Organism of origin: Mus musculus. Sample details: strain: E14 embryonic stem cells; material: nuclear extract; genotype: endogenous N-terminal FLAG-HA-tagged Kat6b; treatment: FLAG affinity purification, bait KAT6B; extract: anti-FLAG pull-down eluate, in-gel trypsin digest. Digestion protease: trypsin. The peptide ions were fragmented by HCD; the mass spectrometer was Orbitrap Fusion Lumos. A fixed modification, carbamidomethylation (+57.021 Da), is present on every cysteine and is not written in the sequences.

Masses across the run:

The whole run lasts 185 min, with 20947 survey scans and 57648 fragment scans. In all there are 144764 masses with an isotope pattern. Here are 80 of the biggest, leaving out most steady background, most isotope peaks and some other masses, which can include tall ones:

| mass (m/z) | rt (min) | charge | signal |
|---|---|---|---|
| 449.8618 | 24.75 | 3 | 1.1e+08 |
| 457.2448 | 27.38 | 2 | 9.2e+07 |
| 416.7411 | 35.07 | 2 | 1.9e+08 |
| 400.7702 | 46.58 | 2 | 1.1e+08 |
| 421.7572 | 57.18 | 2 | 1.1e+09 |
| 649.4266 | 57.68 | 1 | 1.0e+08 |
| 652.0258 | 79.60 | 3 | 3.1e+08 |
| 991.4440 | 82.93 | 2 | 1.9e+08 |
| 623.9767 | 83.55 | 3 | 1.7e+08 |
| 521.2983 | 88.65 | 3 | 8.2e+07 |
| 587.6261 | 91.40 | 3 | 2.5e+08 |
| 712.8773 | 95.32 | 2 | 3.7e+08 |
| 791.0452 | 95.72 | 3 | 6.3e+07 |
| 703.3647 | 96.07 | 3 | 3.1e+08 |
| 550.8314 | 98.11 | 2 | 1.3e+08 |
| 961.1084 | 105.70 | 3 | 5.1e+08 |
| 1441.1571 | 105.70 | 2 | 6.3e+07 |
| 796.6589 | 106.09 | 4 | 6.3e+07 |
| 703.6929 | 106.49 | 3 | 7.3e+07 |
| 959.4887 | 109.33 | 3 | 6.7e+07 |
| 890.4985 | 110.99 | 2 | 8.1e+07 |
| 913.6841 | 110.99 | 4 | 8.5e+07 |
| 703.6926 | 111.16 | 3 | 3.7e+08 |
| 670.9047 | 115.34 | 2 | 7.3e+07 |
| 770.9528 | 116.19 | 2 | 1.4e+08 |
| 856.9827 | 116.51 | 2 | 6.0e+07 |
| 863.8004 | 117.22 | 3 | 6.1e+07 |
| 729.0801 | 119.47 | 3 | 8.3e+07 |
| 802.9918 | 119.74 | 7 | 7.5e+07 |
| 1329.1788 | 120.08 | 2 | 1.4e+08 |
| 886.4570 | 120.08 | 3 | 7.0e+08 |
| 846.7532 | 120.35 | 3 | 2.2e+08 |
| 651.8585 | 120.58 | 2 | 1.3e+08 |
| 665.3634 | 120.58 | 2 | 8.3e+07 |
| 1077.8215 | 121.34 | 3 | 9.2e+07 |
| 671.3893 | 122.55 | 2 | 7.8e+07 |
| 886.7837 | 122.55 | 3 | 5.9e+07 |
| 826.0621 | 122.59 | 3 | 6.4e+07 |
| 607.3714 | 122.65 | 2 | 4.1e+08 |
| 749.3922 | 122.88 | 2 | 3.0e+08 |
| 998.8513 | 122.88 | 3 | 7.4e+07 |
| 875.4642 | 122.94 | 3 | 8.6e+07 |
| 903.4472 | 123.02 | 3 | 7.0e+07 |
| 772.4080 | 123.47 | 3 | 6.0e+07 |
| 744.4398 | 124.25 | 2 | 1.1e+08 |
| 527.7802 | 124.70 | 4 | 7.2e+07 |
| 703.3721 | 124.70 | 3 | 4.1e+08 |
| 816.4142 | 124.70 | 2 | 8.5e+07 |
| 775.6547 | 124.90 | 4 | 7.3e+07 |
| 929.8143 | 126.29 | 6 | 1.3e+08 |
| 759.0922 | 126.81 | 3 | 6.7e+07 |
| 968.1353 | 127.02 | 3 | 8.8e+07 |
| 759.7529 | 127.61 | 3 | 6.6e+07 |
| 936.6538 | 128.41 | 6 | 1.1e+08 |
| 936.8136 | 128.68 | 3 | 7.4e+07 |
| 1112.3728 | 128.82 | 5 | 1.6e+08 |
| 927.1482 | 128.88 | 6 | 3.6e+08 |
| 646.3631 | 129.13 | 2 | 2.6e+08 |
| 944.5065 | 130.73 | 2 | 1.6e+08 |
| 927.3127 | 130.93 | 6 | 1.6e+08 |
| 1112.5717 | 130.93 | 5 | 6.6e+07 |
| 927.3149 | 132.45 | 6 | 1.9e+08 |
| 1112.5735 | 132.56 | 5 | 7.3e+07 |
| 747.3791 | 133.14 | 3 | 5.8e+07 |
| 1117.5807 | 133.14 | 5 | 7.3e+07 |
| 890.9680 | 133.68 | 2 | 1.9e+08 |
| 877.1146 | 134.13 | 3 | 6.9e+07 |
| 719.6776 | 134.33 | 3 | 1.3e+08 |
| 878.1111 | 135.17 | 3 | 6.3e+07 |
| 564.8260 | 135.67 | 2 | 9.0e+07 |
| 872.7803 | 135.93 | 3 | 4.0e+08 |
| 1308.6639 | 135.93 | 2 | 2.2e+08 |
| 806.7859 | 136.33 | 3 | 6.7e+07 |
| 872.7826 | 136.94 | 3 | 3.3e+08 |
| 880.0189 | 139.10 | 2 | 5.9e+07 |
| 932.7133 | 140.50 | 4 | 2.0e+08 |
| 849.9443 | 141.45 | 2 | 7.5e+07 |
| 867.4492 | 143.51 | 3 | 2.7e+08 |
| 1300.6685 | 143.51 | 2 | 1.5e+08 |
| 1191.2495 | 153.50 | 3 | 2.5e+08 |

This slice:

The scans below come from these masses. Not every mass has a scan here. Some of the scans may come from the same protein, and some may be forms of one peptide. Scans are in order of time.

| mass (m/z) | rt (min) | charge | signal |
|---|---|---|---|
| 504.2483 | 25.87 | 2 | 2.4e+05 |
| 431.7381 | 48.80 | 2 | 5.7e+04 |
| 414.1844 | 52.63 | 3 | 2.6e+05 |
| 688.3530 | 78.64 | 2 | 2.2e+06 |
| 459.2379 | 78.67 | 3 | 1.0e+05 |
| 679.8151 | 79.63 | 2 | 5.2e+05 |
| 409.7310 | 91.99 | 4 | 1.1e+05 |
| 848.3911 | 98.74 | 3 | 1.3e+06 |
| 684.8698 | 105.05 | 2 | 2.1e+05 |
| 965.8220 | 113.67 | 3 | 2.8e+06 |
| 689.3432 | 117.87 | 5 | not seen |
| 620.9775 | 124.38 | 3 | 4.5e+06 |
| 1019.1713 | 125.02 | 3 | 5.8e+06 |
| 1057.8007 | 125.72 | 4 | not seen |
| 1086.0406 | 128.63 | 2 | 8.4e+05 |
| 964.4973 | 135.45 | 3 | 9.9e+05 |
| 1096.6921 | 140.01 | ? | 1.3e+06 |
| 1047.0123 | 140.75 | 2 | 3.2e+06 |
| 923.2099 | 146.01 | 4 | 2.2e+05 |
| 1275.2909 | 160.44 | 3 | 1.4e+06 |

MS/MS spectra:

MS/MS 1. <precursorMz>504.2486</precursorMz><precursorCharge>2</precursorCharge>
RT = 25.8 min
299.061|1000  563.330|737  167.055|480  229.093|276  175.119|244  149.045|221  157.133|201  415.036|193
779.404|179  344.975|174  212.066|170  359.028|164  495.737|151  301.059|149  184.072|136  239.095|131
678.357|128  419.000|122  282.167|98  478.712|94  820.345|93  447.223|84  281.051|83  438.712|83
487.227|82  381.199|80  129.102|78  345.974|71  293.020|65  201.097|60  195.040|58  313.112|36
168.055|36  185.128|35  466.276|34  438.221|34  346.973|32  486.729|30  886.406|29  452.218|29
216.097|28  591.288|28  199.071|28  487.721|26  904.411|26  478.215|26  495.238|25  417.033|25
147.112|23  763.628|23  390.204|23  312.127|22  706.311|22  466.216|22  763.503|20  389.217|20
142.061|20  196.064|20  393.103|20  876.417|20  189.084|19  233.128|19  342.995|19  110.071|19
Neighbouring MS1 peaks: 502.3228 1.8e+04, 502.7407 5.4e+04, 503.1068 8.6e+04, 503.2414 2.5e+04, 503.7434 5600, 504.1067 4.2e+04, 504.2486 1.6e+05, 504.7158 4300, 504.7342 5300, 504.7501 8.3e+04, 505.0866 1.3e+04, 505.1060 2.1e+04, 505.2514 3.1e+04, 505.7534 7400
Peptide: NNTDPYKR (confident, 99%)
Fragment annotation:
ion	m/z
y1	175.119
a2	201.097
b2-17	212.066
b2	229.093
y4^2	282.167
b3-18	312.127
b3-17	313.112
y6-18^2	381.199
PYK internal	389.217
y6^2	390.204
y7-18^2	438.221
y7-17^2	438.712
y7^2	447.223
y3	466.276
precursor-18^2	495.238
precursor-17^2	495.737
y4	563.330
y5	678.357
y6	779.404
y7-17	876.417

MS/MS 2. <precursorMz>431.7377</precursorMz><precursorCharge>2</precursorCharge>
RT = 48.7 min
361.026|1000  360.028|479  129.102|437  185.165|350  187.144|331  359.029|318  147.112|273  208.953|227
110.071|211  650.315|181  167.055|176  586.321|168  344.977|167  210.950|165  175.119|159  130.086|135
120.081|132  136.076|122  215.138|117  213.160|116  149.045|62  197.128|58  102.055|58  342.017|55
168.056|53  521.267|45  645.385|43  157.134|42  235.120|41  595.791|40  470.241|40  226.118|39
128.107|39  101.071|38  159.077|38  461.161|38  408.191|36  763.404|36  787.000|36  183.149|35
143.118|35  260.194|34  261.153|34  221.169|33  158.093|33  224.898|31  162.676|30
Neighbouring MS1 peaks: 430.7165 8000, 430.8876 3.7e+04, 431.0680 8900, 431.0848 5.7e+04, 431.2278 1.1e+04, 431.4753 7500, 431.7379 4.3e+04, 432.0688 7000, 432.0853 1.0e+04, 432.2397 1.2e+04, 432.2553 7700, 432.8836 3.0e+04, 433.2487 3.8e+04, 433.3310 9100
Peptide: VLELM(+15.99)NK (confident, 99%)
Fragment annotation:
ion	m/z
E immonium	102.055
y1-18	129.102
y1-17	130.086
y1	147.112
a2	185.165
b2	213.160
y2	261.153
y3	408.191
y4	521.267
y5-64	586.321
y5	650.315
y6	763.404

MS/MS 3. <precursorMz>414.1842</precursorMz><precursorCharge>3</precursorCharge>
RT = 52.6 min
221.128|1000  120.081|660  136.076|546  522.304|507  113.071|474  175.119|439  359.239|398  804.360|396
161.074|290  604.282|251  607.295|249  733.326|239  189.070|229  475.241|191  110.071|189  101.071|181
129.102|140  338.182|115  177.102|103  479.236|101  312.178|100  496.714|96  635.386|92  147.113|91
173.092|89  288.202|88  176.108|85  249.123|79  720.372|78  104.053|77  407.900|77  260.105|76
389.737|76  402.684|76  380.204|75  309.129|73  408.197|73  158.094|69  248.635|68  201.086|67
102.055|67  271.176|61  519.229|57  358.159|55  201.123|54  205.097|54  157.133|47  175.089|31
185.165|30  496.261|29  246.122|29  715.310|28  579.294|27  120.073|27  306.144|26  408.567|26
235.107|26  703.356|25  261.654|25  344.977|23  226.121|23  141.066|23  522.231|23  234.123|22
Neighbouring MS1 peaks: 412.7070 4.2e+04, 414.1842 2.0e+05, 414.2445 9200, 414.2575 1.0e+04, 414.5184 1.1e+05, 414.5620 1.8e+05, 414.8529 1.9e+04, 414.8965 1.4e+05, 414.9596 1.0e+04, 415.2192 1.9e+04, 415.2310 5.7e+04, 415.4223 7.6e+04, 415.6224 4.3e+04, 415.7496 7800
Peptide: TFGMAEEYHR (confident, 99%)
Fragment annotation:
ion	m/z
E immonium	102.055
M immonium	104.053
H immonium	110.071
F immonium	120.081
Y immonium	136.076
y1-17	158.094
GM-28 internal	161.074
AE-28 internal	173.092
y1	175.119
FG-28 internal	177.102
GM internal	189.070
AE internal	201.086
FG internal	205.097
a2	221.128
b2	249.123
GMA internal	260.105
b3	306.144
y2	312.178
y5-18^2	358.159
y6^2	402.684
y3	475.241
y8^2	496.714
y4	604.282
y5-18	715.310
y5	733.326
y6	804.360

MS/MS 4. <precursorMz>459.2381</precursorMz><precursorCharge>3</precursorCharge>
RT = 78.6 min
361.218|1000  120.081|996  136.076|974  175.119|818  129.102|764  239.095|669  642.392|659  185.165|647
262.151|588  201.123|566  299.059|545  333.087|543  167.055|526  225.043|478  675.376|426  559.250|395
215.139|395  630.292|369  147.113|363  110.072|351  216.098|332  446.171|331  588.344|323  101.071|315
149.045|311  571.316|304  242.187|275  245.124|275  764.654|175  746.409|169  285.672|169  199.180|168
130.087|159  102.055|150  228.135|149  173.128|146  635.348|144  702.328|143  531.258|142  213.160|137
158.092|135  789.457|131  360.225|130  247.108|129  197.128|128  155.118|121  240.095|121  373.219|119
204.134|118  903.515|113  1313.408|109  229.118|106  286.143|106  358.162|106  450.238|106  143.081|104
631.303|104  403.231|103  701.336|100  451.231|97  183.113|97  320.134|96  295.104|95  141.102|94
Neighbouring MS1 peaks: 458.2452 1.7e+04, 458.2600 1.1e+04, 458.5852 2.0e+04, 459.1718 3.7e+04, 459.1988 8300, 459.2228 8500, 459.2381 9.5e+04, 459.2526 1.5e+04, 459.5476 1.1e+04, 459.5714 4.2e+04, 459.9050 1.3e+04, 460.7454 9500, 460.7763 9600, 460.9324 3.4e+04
Peptide: CGDLLAASQVVSR (confident, 99%)
Fragment annotation:
ion	m/z
Q immonium	101.071
y1-17	158.092
y1	175.119
y2-17	245.124
y2	262.151
y5-18^2	285.672
b3	333.087
y3	361.218
b4	446.171
a5	531.258
b5	559.250
y5-17	571.316
y5	588.344
b6	630.292
y6	675.376
b7	701.336
y7	746.409

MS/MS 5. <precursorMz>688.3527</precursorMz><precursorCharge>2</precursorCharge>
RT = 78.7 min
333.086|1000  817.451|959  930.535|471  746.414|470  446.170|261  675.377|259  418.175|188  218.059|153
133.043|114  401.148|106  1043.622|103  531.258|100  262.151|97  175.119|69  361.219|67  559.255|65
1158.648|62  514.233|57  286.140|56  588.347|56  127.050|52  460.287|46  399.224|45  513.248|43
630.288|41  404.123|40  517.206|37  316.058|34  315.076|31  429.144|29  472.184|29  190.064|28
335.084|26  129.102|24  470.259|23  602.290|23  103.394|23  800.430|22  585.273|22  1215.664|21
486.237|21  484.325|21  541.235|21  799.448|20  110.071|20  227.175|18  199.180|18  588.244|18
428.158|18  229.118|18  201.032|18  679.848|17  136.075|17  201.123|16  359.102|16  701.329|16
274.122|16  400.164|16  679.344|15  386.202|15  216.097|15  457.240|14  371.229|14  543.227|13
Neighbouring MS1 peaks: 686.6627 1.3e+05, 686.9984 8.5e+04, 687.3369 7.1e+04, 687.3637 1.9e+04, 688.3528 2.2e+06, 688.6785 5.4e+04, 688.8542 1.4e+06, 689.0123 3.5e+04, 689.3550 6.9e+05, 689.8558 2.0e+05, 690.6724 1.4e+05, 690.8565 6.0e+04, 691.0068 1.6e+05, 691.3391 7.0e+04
Same neutral mass as scan 4, at another charge and at about the same time. Shared peaks include scan 4's b6, b7, y1, y2, y3, y5, y6 and y7.
Peptide: CGDLLAASQVVSR (confident, 99%)
Fragment annotation:
ion	m/z
a1	133.043
y1	175.119
a2	190.064
LL-28 internal	199.180
DL-28 internal	201.123
SQ internal	216.097
b2	218.059
LL internal	227.175
DL internal	229.118
y2	262.151
GDL internal	286.140
b3-18	315.076
b3	333.086
y3	361.219
ASQV internal	386.202
GDLL internal	399.224
a4	418.175
b4-18	428.158
b4	446.170
y4	460.287
a5	531.258
b5	559.255
y5	588.347
b6	630.288
y6	675.377
precursor-18^2	679.344
precursor-18^2 isotope	679.848
b7	701.329
y7	746.414
y8-18	799.448
y8-17	800.430
y8	817.451
y9	930.535
y10	1043.622
y11	1158.648
y12	1215.664

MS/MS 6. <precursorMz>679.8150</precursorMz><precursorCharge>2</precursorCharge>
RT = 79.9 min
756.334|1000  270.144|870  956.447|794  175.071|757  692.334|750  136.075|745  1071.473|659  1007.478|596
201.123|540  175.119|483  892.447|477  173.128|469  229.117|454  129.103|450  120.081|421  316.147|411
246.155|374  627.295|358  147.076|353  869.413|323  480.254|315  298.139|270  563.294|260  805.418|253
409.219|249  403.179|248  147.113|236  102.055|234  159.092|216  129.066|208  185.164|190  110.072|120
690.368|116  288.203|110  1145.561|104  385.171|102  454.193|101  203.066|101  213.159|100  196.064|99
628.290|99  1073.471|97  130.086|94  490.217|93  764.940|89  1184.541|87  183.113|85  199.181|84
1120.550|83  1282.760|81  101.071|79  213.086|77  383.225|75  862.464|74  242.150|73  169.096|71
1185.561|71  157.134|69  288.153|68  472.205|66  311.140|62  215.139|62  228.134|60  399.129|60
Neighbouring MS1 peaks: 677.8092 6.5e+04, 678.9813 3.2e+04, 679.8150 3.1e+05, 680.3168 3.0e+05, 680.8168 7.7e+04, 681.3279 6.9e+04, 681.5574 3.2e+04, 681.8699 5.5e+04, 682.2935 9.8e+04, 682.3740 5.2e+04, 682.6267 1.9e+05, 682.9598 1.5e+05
Peptide: SSLDSIEM(+15.99)AYAR (confident, 99%)
Fragment annotation:
ion	m/z
E immonium	102.055
Y immonium	136.075
a2	147.076
SL-28 internal	173.128
b2	175.071
y1	175.119
SL-18 internal	183.113
SL internal	201.123
DS internal	203.066
LD internal	229.117
y2	246.155
b3-18	270.144
b3	288.153
SLD-18 internal	298.139
SLD internal	316.147
b4-18	385.171
b4	403.179
y3	409.219
b5-18	472.205
y4	480.254
b5	490.217
y5-64	563.294
y5	627.295
y6-64	692.334
y6	756.334
y7-64	805.418
y7	869.413
y8-64	892.447
y8	956.447
y9-64	1007.478
y9	1071.473
y10	1184.541

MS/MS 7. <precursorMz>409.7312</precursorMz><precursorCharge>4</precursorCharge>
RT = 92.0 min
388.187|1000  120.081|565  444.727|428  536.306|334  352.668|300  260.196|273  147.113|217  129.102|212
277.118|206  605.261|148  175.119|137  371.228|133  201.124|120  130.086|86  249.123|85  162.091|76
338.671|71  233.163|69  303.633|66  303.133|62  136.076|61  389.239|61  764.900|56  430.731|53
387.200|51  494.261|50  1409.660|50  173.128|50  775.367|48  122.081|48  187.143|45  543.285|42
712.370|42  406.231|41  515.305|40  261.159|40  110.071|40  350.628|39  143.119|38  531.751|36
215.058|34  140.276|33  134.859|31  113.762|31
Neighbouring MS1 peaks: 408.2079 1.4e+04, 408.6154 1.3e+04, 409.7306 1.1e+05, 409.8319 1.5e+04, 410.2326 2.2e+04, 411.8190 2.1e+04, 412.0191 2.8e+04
Peptide: CHAVHVALVLFELK (confident, 99%)
Fragment annotation:
ion	m/z
H immonium	110.071
F immonium	120.081
y1-18	129.102
y1-17	130.086
y1	147.113
LF-28 internal	233.163
FE-28 internal	249.123
y2	260.196
LF internal	261.159
FE internal	277.118
b5^2	303.133
b6^2	352.668
y3-18	371.228
b7^2	388.187
y3	389.239
b8^2	444.727
b9^2	494.261
y4	536.306
b5	605.261
b7	775.367

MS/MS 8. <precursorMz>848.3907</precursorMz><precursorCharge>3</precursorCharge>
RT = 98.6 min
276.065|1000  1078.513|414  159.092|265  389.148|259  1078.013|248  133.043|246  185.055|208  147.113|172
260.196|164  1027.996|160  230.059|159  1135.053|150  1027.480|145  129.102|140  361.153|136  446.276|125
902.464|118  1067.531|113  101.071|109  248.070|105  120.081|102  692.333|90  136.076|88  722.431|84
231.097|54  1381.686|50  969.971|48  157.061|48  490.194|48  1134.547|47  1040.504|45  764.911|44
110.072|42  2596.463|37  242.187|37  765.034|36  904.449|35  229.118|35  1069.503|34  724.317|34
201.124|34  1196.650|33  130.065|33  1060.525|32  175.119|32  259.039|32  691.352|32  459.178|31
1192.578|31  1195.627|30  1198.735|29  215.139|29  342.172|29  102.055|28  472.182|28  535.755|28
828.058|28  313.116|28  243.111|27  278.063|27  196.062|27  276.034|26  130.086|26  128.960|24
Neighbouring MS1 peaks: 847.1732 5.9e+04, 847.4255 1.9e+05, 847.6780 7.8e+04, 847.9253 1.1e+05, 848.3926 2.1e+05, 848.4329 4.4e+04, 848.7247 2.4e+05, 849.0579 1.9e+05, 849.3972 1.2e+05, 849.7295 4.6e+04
Peptide: CDITDNQSEVADKTEDYLWLK (confident, 99%)
Fragment annotation:
ion	m/z
Q immonium	101.071
E immonium	102.055
y1-18	129.102
y1-17	130.086
a1	133.043
Y immonium	136.076
y1	147.113
W immonium	159.092
DI-28 internal	201.124
IT internal	215.139
DI internal	229.118
TE internal	231.097
y2-18	242.187
a2	248.070
y2	260.196
b2	276.065
a3	361.153
b3	389.148
y3	446.276
b4-18	472.182
b4	490.194
y11^2	691.352
y5	722.431
y15-17^2	904.449
y16^2	969.971
y17^2	1027.480
y8	1067.531
y18-17^2	1069.503
y18^2	1078.013
y18^2 isotope	1078.513
y19^2	1134.547
y9	1195.627
y11	1381.686

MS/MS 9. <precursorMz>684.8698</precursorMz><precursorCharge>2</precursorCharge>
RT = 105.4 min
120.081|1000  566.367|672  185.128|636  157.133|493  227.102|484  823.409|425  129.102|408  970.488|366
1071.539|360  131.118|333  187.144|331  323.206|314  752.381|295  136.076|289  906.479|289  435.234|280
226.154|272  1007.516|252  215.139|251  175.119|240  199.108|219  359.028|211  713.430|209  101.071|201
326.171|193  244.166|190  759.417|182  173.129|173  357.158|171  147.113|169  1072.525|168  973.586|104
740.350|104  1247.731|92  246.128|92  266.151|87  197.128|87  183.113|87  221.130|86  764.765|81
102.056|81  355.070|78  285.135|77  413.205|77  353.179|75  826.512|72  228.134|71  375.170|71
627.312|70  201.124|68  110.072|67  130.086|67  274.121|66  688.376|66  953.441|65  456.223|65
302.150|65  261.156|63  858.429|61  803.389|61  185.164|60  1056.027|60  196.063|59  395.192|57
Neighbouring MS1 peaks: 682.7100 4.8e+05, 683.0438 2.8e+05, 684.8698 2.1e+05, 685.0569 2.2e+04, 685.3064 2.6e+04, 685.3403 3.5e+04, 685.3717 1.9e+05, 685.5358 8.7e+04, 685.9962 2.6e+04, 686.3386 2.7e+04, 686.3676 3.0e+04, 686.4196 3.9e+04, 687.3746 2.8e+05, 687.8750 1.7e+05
Peptide: ALITFAGM(+15.99)IPYR (confident, 99%)
Fragment annotation:
ion	m/z
F immonium	120.081
Y immonium	136.076
a2	157.133
y1	175.119
b2	185.128
y3	435.234
y6-64	688.376
y6	752.381
y7-64	759.417
y7	823.409
y8-64	906.479
y8-17	953.441
y8	970.488
y9	1071.539

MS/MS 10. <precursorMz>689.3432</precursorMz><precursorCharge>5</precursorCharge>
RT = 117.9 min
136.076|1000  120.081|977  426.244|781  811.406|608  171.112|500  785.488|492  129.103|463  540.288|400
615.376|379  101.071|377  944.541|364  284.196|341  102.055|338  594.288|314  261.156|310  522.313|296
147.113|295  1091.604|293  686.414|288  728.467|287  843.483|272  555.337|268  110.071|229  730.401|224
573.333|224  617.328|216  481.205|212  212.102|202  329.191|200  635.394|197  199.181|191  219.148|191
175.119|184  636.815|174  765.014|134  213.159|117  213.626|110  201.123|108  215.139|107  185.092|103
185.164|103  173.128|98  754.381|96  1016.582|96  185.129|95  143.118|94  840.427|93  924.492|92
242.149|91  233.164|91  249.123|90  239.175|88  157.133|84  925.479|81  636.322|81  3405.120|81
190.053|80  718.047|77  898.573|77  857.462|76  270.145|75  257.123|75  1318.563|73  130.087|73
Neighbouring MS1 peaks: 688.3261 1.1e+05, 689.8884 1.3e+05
Peptide: ILHTLLASGEDALDFTQESEPSYIGDVNPPGR at M+1 (fairly confident, 90%)
Fragment annotation:
ion	m/z
Q immonium	101.071
E immonium	102.055
H immonium	110.071
F immonium	120.081
Y immonium	136.076
y1	175.119
a2	199.181
y4^2	213.626
y3	329.191
y4	426.244
y5	540.288
y12^2	636.322
y7	754.381
y8	811.406
b16-18^2	840.427
y9	924.492

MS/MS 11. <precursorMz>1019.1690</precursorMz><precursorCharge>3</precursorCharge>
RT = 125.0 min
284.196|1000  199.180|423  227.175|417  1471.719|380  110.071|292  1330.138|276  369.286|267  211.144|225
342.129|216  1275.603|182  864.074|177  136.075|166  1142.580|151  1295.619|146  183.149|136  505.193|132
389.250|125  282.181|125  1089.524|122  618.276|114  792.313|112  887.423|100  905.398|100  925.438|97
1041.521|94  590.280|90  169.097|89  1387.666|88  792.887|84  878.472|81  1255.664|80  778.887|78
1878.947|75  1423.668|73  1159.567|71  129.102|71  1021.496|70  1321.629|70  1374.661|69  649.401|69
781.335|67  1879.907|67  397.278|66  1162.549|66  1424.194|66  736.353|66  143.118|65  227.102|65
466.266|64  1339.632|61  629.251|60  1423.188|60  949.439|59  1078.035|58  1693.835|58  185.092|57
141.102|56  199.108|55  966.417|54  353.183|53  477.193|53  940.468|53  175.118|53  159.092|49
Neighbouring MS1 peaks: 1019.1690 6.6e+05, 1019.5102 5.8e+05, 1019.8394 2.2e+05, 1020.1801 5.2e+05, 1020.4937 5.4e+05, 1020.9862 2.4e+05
Peptide: LPAPSPGLQDGEVEGHPVWALIYYCMR (fairly confident, 90%)
Fragment annotation:
ion	m/z
H immonium	110.071
Y immonium	136.075
W immonium	159.092
y1	175.118
a2	183.149
b2	211.144
b3	282.181
PAPS internal	353.183
b5	466.266
y4	629.251
y11^2	736.353
y5	792.313
b16^2	792.887
y6	905.398
y24^3	925.438
y8	1089.524
y9	1275.603
y22^2	1295.619
y23-18^2	1330.138
y10	1374.661
y24^2	1387.666
y25^2	1423.188
y11	1471.719

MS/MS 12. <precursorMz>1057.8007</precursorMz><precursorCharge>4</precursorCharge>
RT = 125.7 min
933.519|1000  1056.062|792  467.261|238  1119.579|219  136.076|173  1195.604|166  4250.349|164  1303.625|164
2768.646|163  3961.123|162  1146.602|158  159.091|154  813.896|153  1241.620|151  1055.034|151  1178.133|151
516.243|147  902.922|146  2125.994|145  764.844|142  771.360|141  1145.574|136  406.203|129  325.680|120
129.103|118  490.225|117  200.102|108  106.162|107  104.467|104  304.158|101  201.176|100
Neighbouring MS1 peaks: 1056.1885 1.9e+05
Peptide: QALGYLEQSYKN(+0.98)YTLVTVFGNLHQAQLGGVPGTYQLVR at M+1 (doubtful, 30%) or QALGYLEQSYKNYTLVTVFGNLHQAQLGGVPGTYQLVR at M+2 (doubtful, 20%) or QALGYLEQ(+0.98)SYKNYTLVTVFGNLHQAQLGGVPGTYQLVR at M+1 (doubtful, 5%)
Either deamidation, or the instrument picked a heavier isotope.
Fragment annotation, taking the likeliest candidate:
ion	m/z
Y immonium	136.076
b2	200.102
y8^2	467.261
b5-17	516.243
b13-18^2	771.360
y8	933.519
y22^2	1178.133

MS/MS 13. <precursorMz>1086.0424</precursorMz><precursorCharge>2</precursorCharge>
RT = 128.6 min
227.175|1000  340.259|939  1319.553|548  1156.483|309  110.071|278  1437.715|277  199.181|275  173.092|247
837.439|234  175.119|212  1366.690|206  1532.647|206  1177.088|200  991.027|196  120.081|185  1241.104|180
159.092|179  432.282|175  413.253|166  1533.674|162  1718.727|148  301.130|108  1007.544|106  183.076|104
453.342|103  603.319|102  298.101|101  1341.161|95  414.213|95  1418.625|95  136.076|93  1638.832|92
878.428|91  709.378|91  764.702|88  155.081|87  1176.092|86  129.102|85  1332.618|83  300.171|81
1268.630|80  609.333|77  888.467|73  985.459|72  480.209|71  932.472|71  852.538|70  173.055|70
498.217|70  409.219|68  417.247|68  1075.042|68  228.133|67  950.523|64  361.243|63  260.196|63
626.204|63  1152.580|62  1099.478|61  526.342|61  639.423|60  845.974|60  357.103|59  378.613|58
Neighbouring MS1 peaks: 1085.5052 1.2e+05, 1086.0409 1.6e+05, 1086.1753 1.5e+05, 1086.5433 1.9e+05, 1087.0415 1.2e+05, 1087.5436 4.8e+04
Peptide: LILLWNVYGDCDNYATLK (confident, 99%)
Fragment annotation:
ion	m/z
y1-18	129.102
Y immonium	136.076
AT-18 internal	155.081
W immonium	159.092
GD internal	173.055
AT internal	173.092
a2	199.181
b2	227.175
y2	260.196
LW internal	300.171
WN internal	301.130
b3	340.259
y3	361.243
LLW internal	413.253
LWN internal	414.213
y4	432.282
b4	453.342
b5	639.423
y6	709.378
b7	852.538
y9	1099.478
y10	1156.483
y11	1319.553
y12	1418.625
y13	1532.647
y14	1718.727

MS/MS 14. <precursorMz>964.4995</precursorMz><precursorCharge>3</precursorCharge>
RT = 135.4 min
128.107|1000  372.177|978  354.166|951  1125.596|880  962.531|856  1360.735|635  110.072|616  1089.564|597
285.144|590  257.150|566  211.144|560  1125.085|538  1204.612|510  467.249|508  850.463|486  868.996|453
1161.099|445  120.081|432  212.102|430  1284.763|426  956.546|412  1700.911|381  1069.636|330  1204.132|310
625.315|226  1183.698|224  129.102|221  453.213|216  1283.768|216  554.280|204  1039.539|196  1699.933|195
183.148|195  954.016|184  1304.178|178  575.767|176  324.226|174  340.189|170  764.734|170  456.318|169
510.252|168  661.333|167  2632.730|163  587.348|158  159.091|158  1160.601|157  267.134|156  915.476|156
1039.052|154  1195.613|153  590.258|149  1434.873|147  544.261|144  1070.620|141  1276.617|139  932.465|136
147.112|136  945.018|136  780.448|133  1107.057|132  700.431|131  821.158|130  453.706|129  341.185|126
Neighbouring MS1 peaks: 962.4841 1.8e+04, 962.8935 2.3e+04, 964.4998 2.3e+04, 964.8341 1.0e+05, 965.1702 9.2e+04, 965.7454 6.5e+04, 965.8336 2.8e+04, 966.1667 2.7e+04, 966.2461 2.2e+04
Peptide: (+42.01)-LESLSAATTFEPLEPVKDTDIQGFLK (doubtful, 35%)
Fragment annotation:
ion	m/z
F immonium	120.081
a1	128.107
y1-18	129.102
y1	147.112
PL-28 internal	183.148
PL internal	211.144
a2	257.150
b2-18	267.134
b2	285.144
b3-18	354.166
b3	372.177
b4-18	467.249
y9-17^2	510.252
b5-18	554.280
b6-18	625.315
y15^2	850.463
y18^2	1039.052
y19^2	1089.564
y20^2	1125.085
y20^2 isotope	1125.596
y21^2	1160.601
y22-17^2	1195.613
y22^2	1204.132
y24^2	1304.178
y12	1360.735
y15	1699.933

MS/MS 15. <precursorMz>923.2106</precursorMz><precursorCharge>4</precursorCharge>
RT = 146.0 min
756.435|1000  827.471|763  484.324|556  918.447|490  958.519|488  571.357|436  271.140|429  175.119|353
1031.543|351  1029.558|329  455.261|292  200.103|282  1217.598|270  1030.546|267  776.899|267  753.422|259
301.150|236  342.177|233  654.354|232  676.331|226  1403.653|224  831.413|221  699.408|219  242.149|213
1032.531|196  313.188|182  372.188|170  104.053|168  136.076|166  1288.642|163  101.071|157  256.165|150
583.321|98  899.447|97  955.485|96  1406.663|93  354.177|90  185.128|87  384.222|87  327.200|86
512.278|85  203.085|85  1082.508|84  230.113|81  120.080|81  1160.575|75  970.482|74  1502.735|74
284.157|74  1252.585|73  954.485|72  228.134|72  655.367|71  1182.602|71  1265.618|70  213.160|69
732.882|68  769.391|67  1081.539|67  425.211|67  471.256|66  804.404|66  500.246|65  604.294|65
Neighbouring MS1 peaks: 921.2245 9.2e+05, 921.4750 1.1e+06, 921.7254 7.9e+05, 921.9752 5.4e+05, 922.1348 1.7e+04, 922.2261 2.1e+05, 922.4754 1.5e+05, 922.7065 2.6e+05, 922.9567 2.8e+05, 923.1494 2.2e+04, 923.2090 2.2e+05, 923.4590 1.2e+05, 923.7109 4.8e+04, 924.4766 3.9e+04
Peptide: AAVQTFQNTYQVLAVTFNDTSDQIISGGIDNDIK at M+3 (tentative, 55%)
Fragment annotation:
ion	m/z
Q immonium	101.071
F immonium	120.080
Y immonium	136.076
b3	242.149
b5	471.256
y5	604.294
y8	831.413
y9	918.447
y10	1031.543
b11	1252.585

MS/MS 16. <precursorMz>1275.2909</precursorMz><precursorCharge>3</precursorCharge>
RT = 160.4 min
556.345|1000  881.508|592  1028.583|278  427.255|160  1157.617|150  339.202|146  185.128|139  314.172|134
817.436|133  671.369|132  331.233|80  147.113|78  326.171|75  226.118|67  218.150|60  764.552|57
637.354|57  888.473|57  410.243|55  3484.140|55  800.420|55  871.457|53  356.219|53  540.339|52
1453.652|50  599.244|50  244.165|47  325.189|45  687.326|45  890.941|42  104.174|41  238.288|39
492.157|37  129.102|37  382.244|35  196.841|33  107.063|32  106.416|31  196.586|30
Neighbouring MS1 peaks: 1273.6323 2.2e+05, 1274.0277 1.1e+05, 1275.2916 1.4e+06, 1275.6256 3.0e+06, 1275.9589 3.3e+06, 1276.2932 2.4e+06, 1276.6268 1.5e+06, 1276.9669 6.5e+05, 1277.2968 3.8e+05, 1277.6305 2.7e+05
Peptide: ALELLNYLAALNDDGDLTELGSM(+15.99)M(+15.99)AEFPLDPQLAK (fairly confident, 90%)
Fragment annotation:
ion	m/z
y1-18	129.102
y1	147.113
b2	185.128
y2	218.150
PQ internal	226.118
b3	314.172
PLD internal	326.171
y3	331.233
PQL internal	339.202
LEL internal	356.219
b4	427.255
b5	540.339
y5	556.345
b6-17	637.354
y6	671.369
b7-17	800.420
b7	817.436
y8	881.508
y9	1028.583
y10	1157.617

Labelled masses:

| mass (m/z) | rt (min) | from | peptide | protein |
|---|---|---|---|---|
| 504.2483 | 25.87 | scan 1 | NNTDPYKR | Nup93 |
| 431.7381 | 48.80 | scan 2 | VLELM(+15.99)NK | Nup93 |
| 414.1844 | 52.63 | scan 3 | TFGMAEEYHR | Nup93 |
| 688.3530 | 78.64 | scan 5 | CGDLLAASQVVSR | Nup93 |
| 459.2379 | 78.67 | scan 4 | CGDLLAASQVVSR | Nup93 |
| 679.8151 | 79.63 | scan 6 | SSLDSIEM(+15.99)AYAR | Nup93 |
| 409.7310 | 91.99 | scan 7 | CHAVHVALVLFELK | Nup93 |
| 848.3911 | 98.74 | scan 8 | CDITDNQSEVADKTEDYLWLK | Nup93 |
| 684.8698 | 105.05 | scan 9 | ALITFAGM(+15.99)IPYR | Nup93 |
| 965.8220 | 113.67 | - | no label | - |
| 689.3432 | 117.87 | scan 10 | ILHTLLASGEDALDFTQESEPSYIGDVNPPGR at M+1 | Nup93 |
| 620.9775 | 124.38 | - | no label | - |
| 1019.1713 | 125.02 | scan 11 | LPAPSPGLQDGEVEGHPVWALIYYCMR | Nup93 |
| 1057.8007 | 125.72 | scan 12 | QALGYLEQSYKN(+0.98)YTLVTVFGNLHQAQLGGVPGTYQLVR at M+1 (only a guess) | Nup93, if the peptide is right |
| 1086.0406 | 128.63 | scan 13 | LILLWNVYGDCDNYATLK | Snrnp40 |
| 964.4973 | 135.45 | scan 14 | (+42.01)-LESLSAATTFEPLEPVKDTDIQGFLK (only a guess) | Nup93, if the peptide is right |
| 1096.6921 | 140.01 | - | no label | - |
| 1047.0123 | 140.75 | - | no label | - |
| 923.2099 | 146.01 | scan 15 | AAVQTFQNTYQVLAVTFNDTSDQIISGGIDNDIK at M+3 (uncertain) | Snrnp40, if the peptide is right |
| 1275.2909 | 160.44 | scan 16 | ALELLNYLAALNDDGDLTELGSM(+15.99)M(+15.99)AEFPLDPQLAK | Dhx15 |

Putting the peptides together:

- Scans 1, 2, 3, 4, 5, 6, 7, 8, 9, 10 and 11: 10 peptides of Nuclear pore complex protein Nup93 (Nup93, Q8BJ71). These scans cover residues 121-130, 144-187, 301-340, 381-388, 397-417, 487-500, 638-644 and 791-802 of its 819 residues. Scans 12 and 14 may belong here too.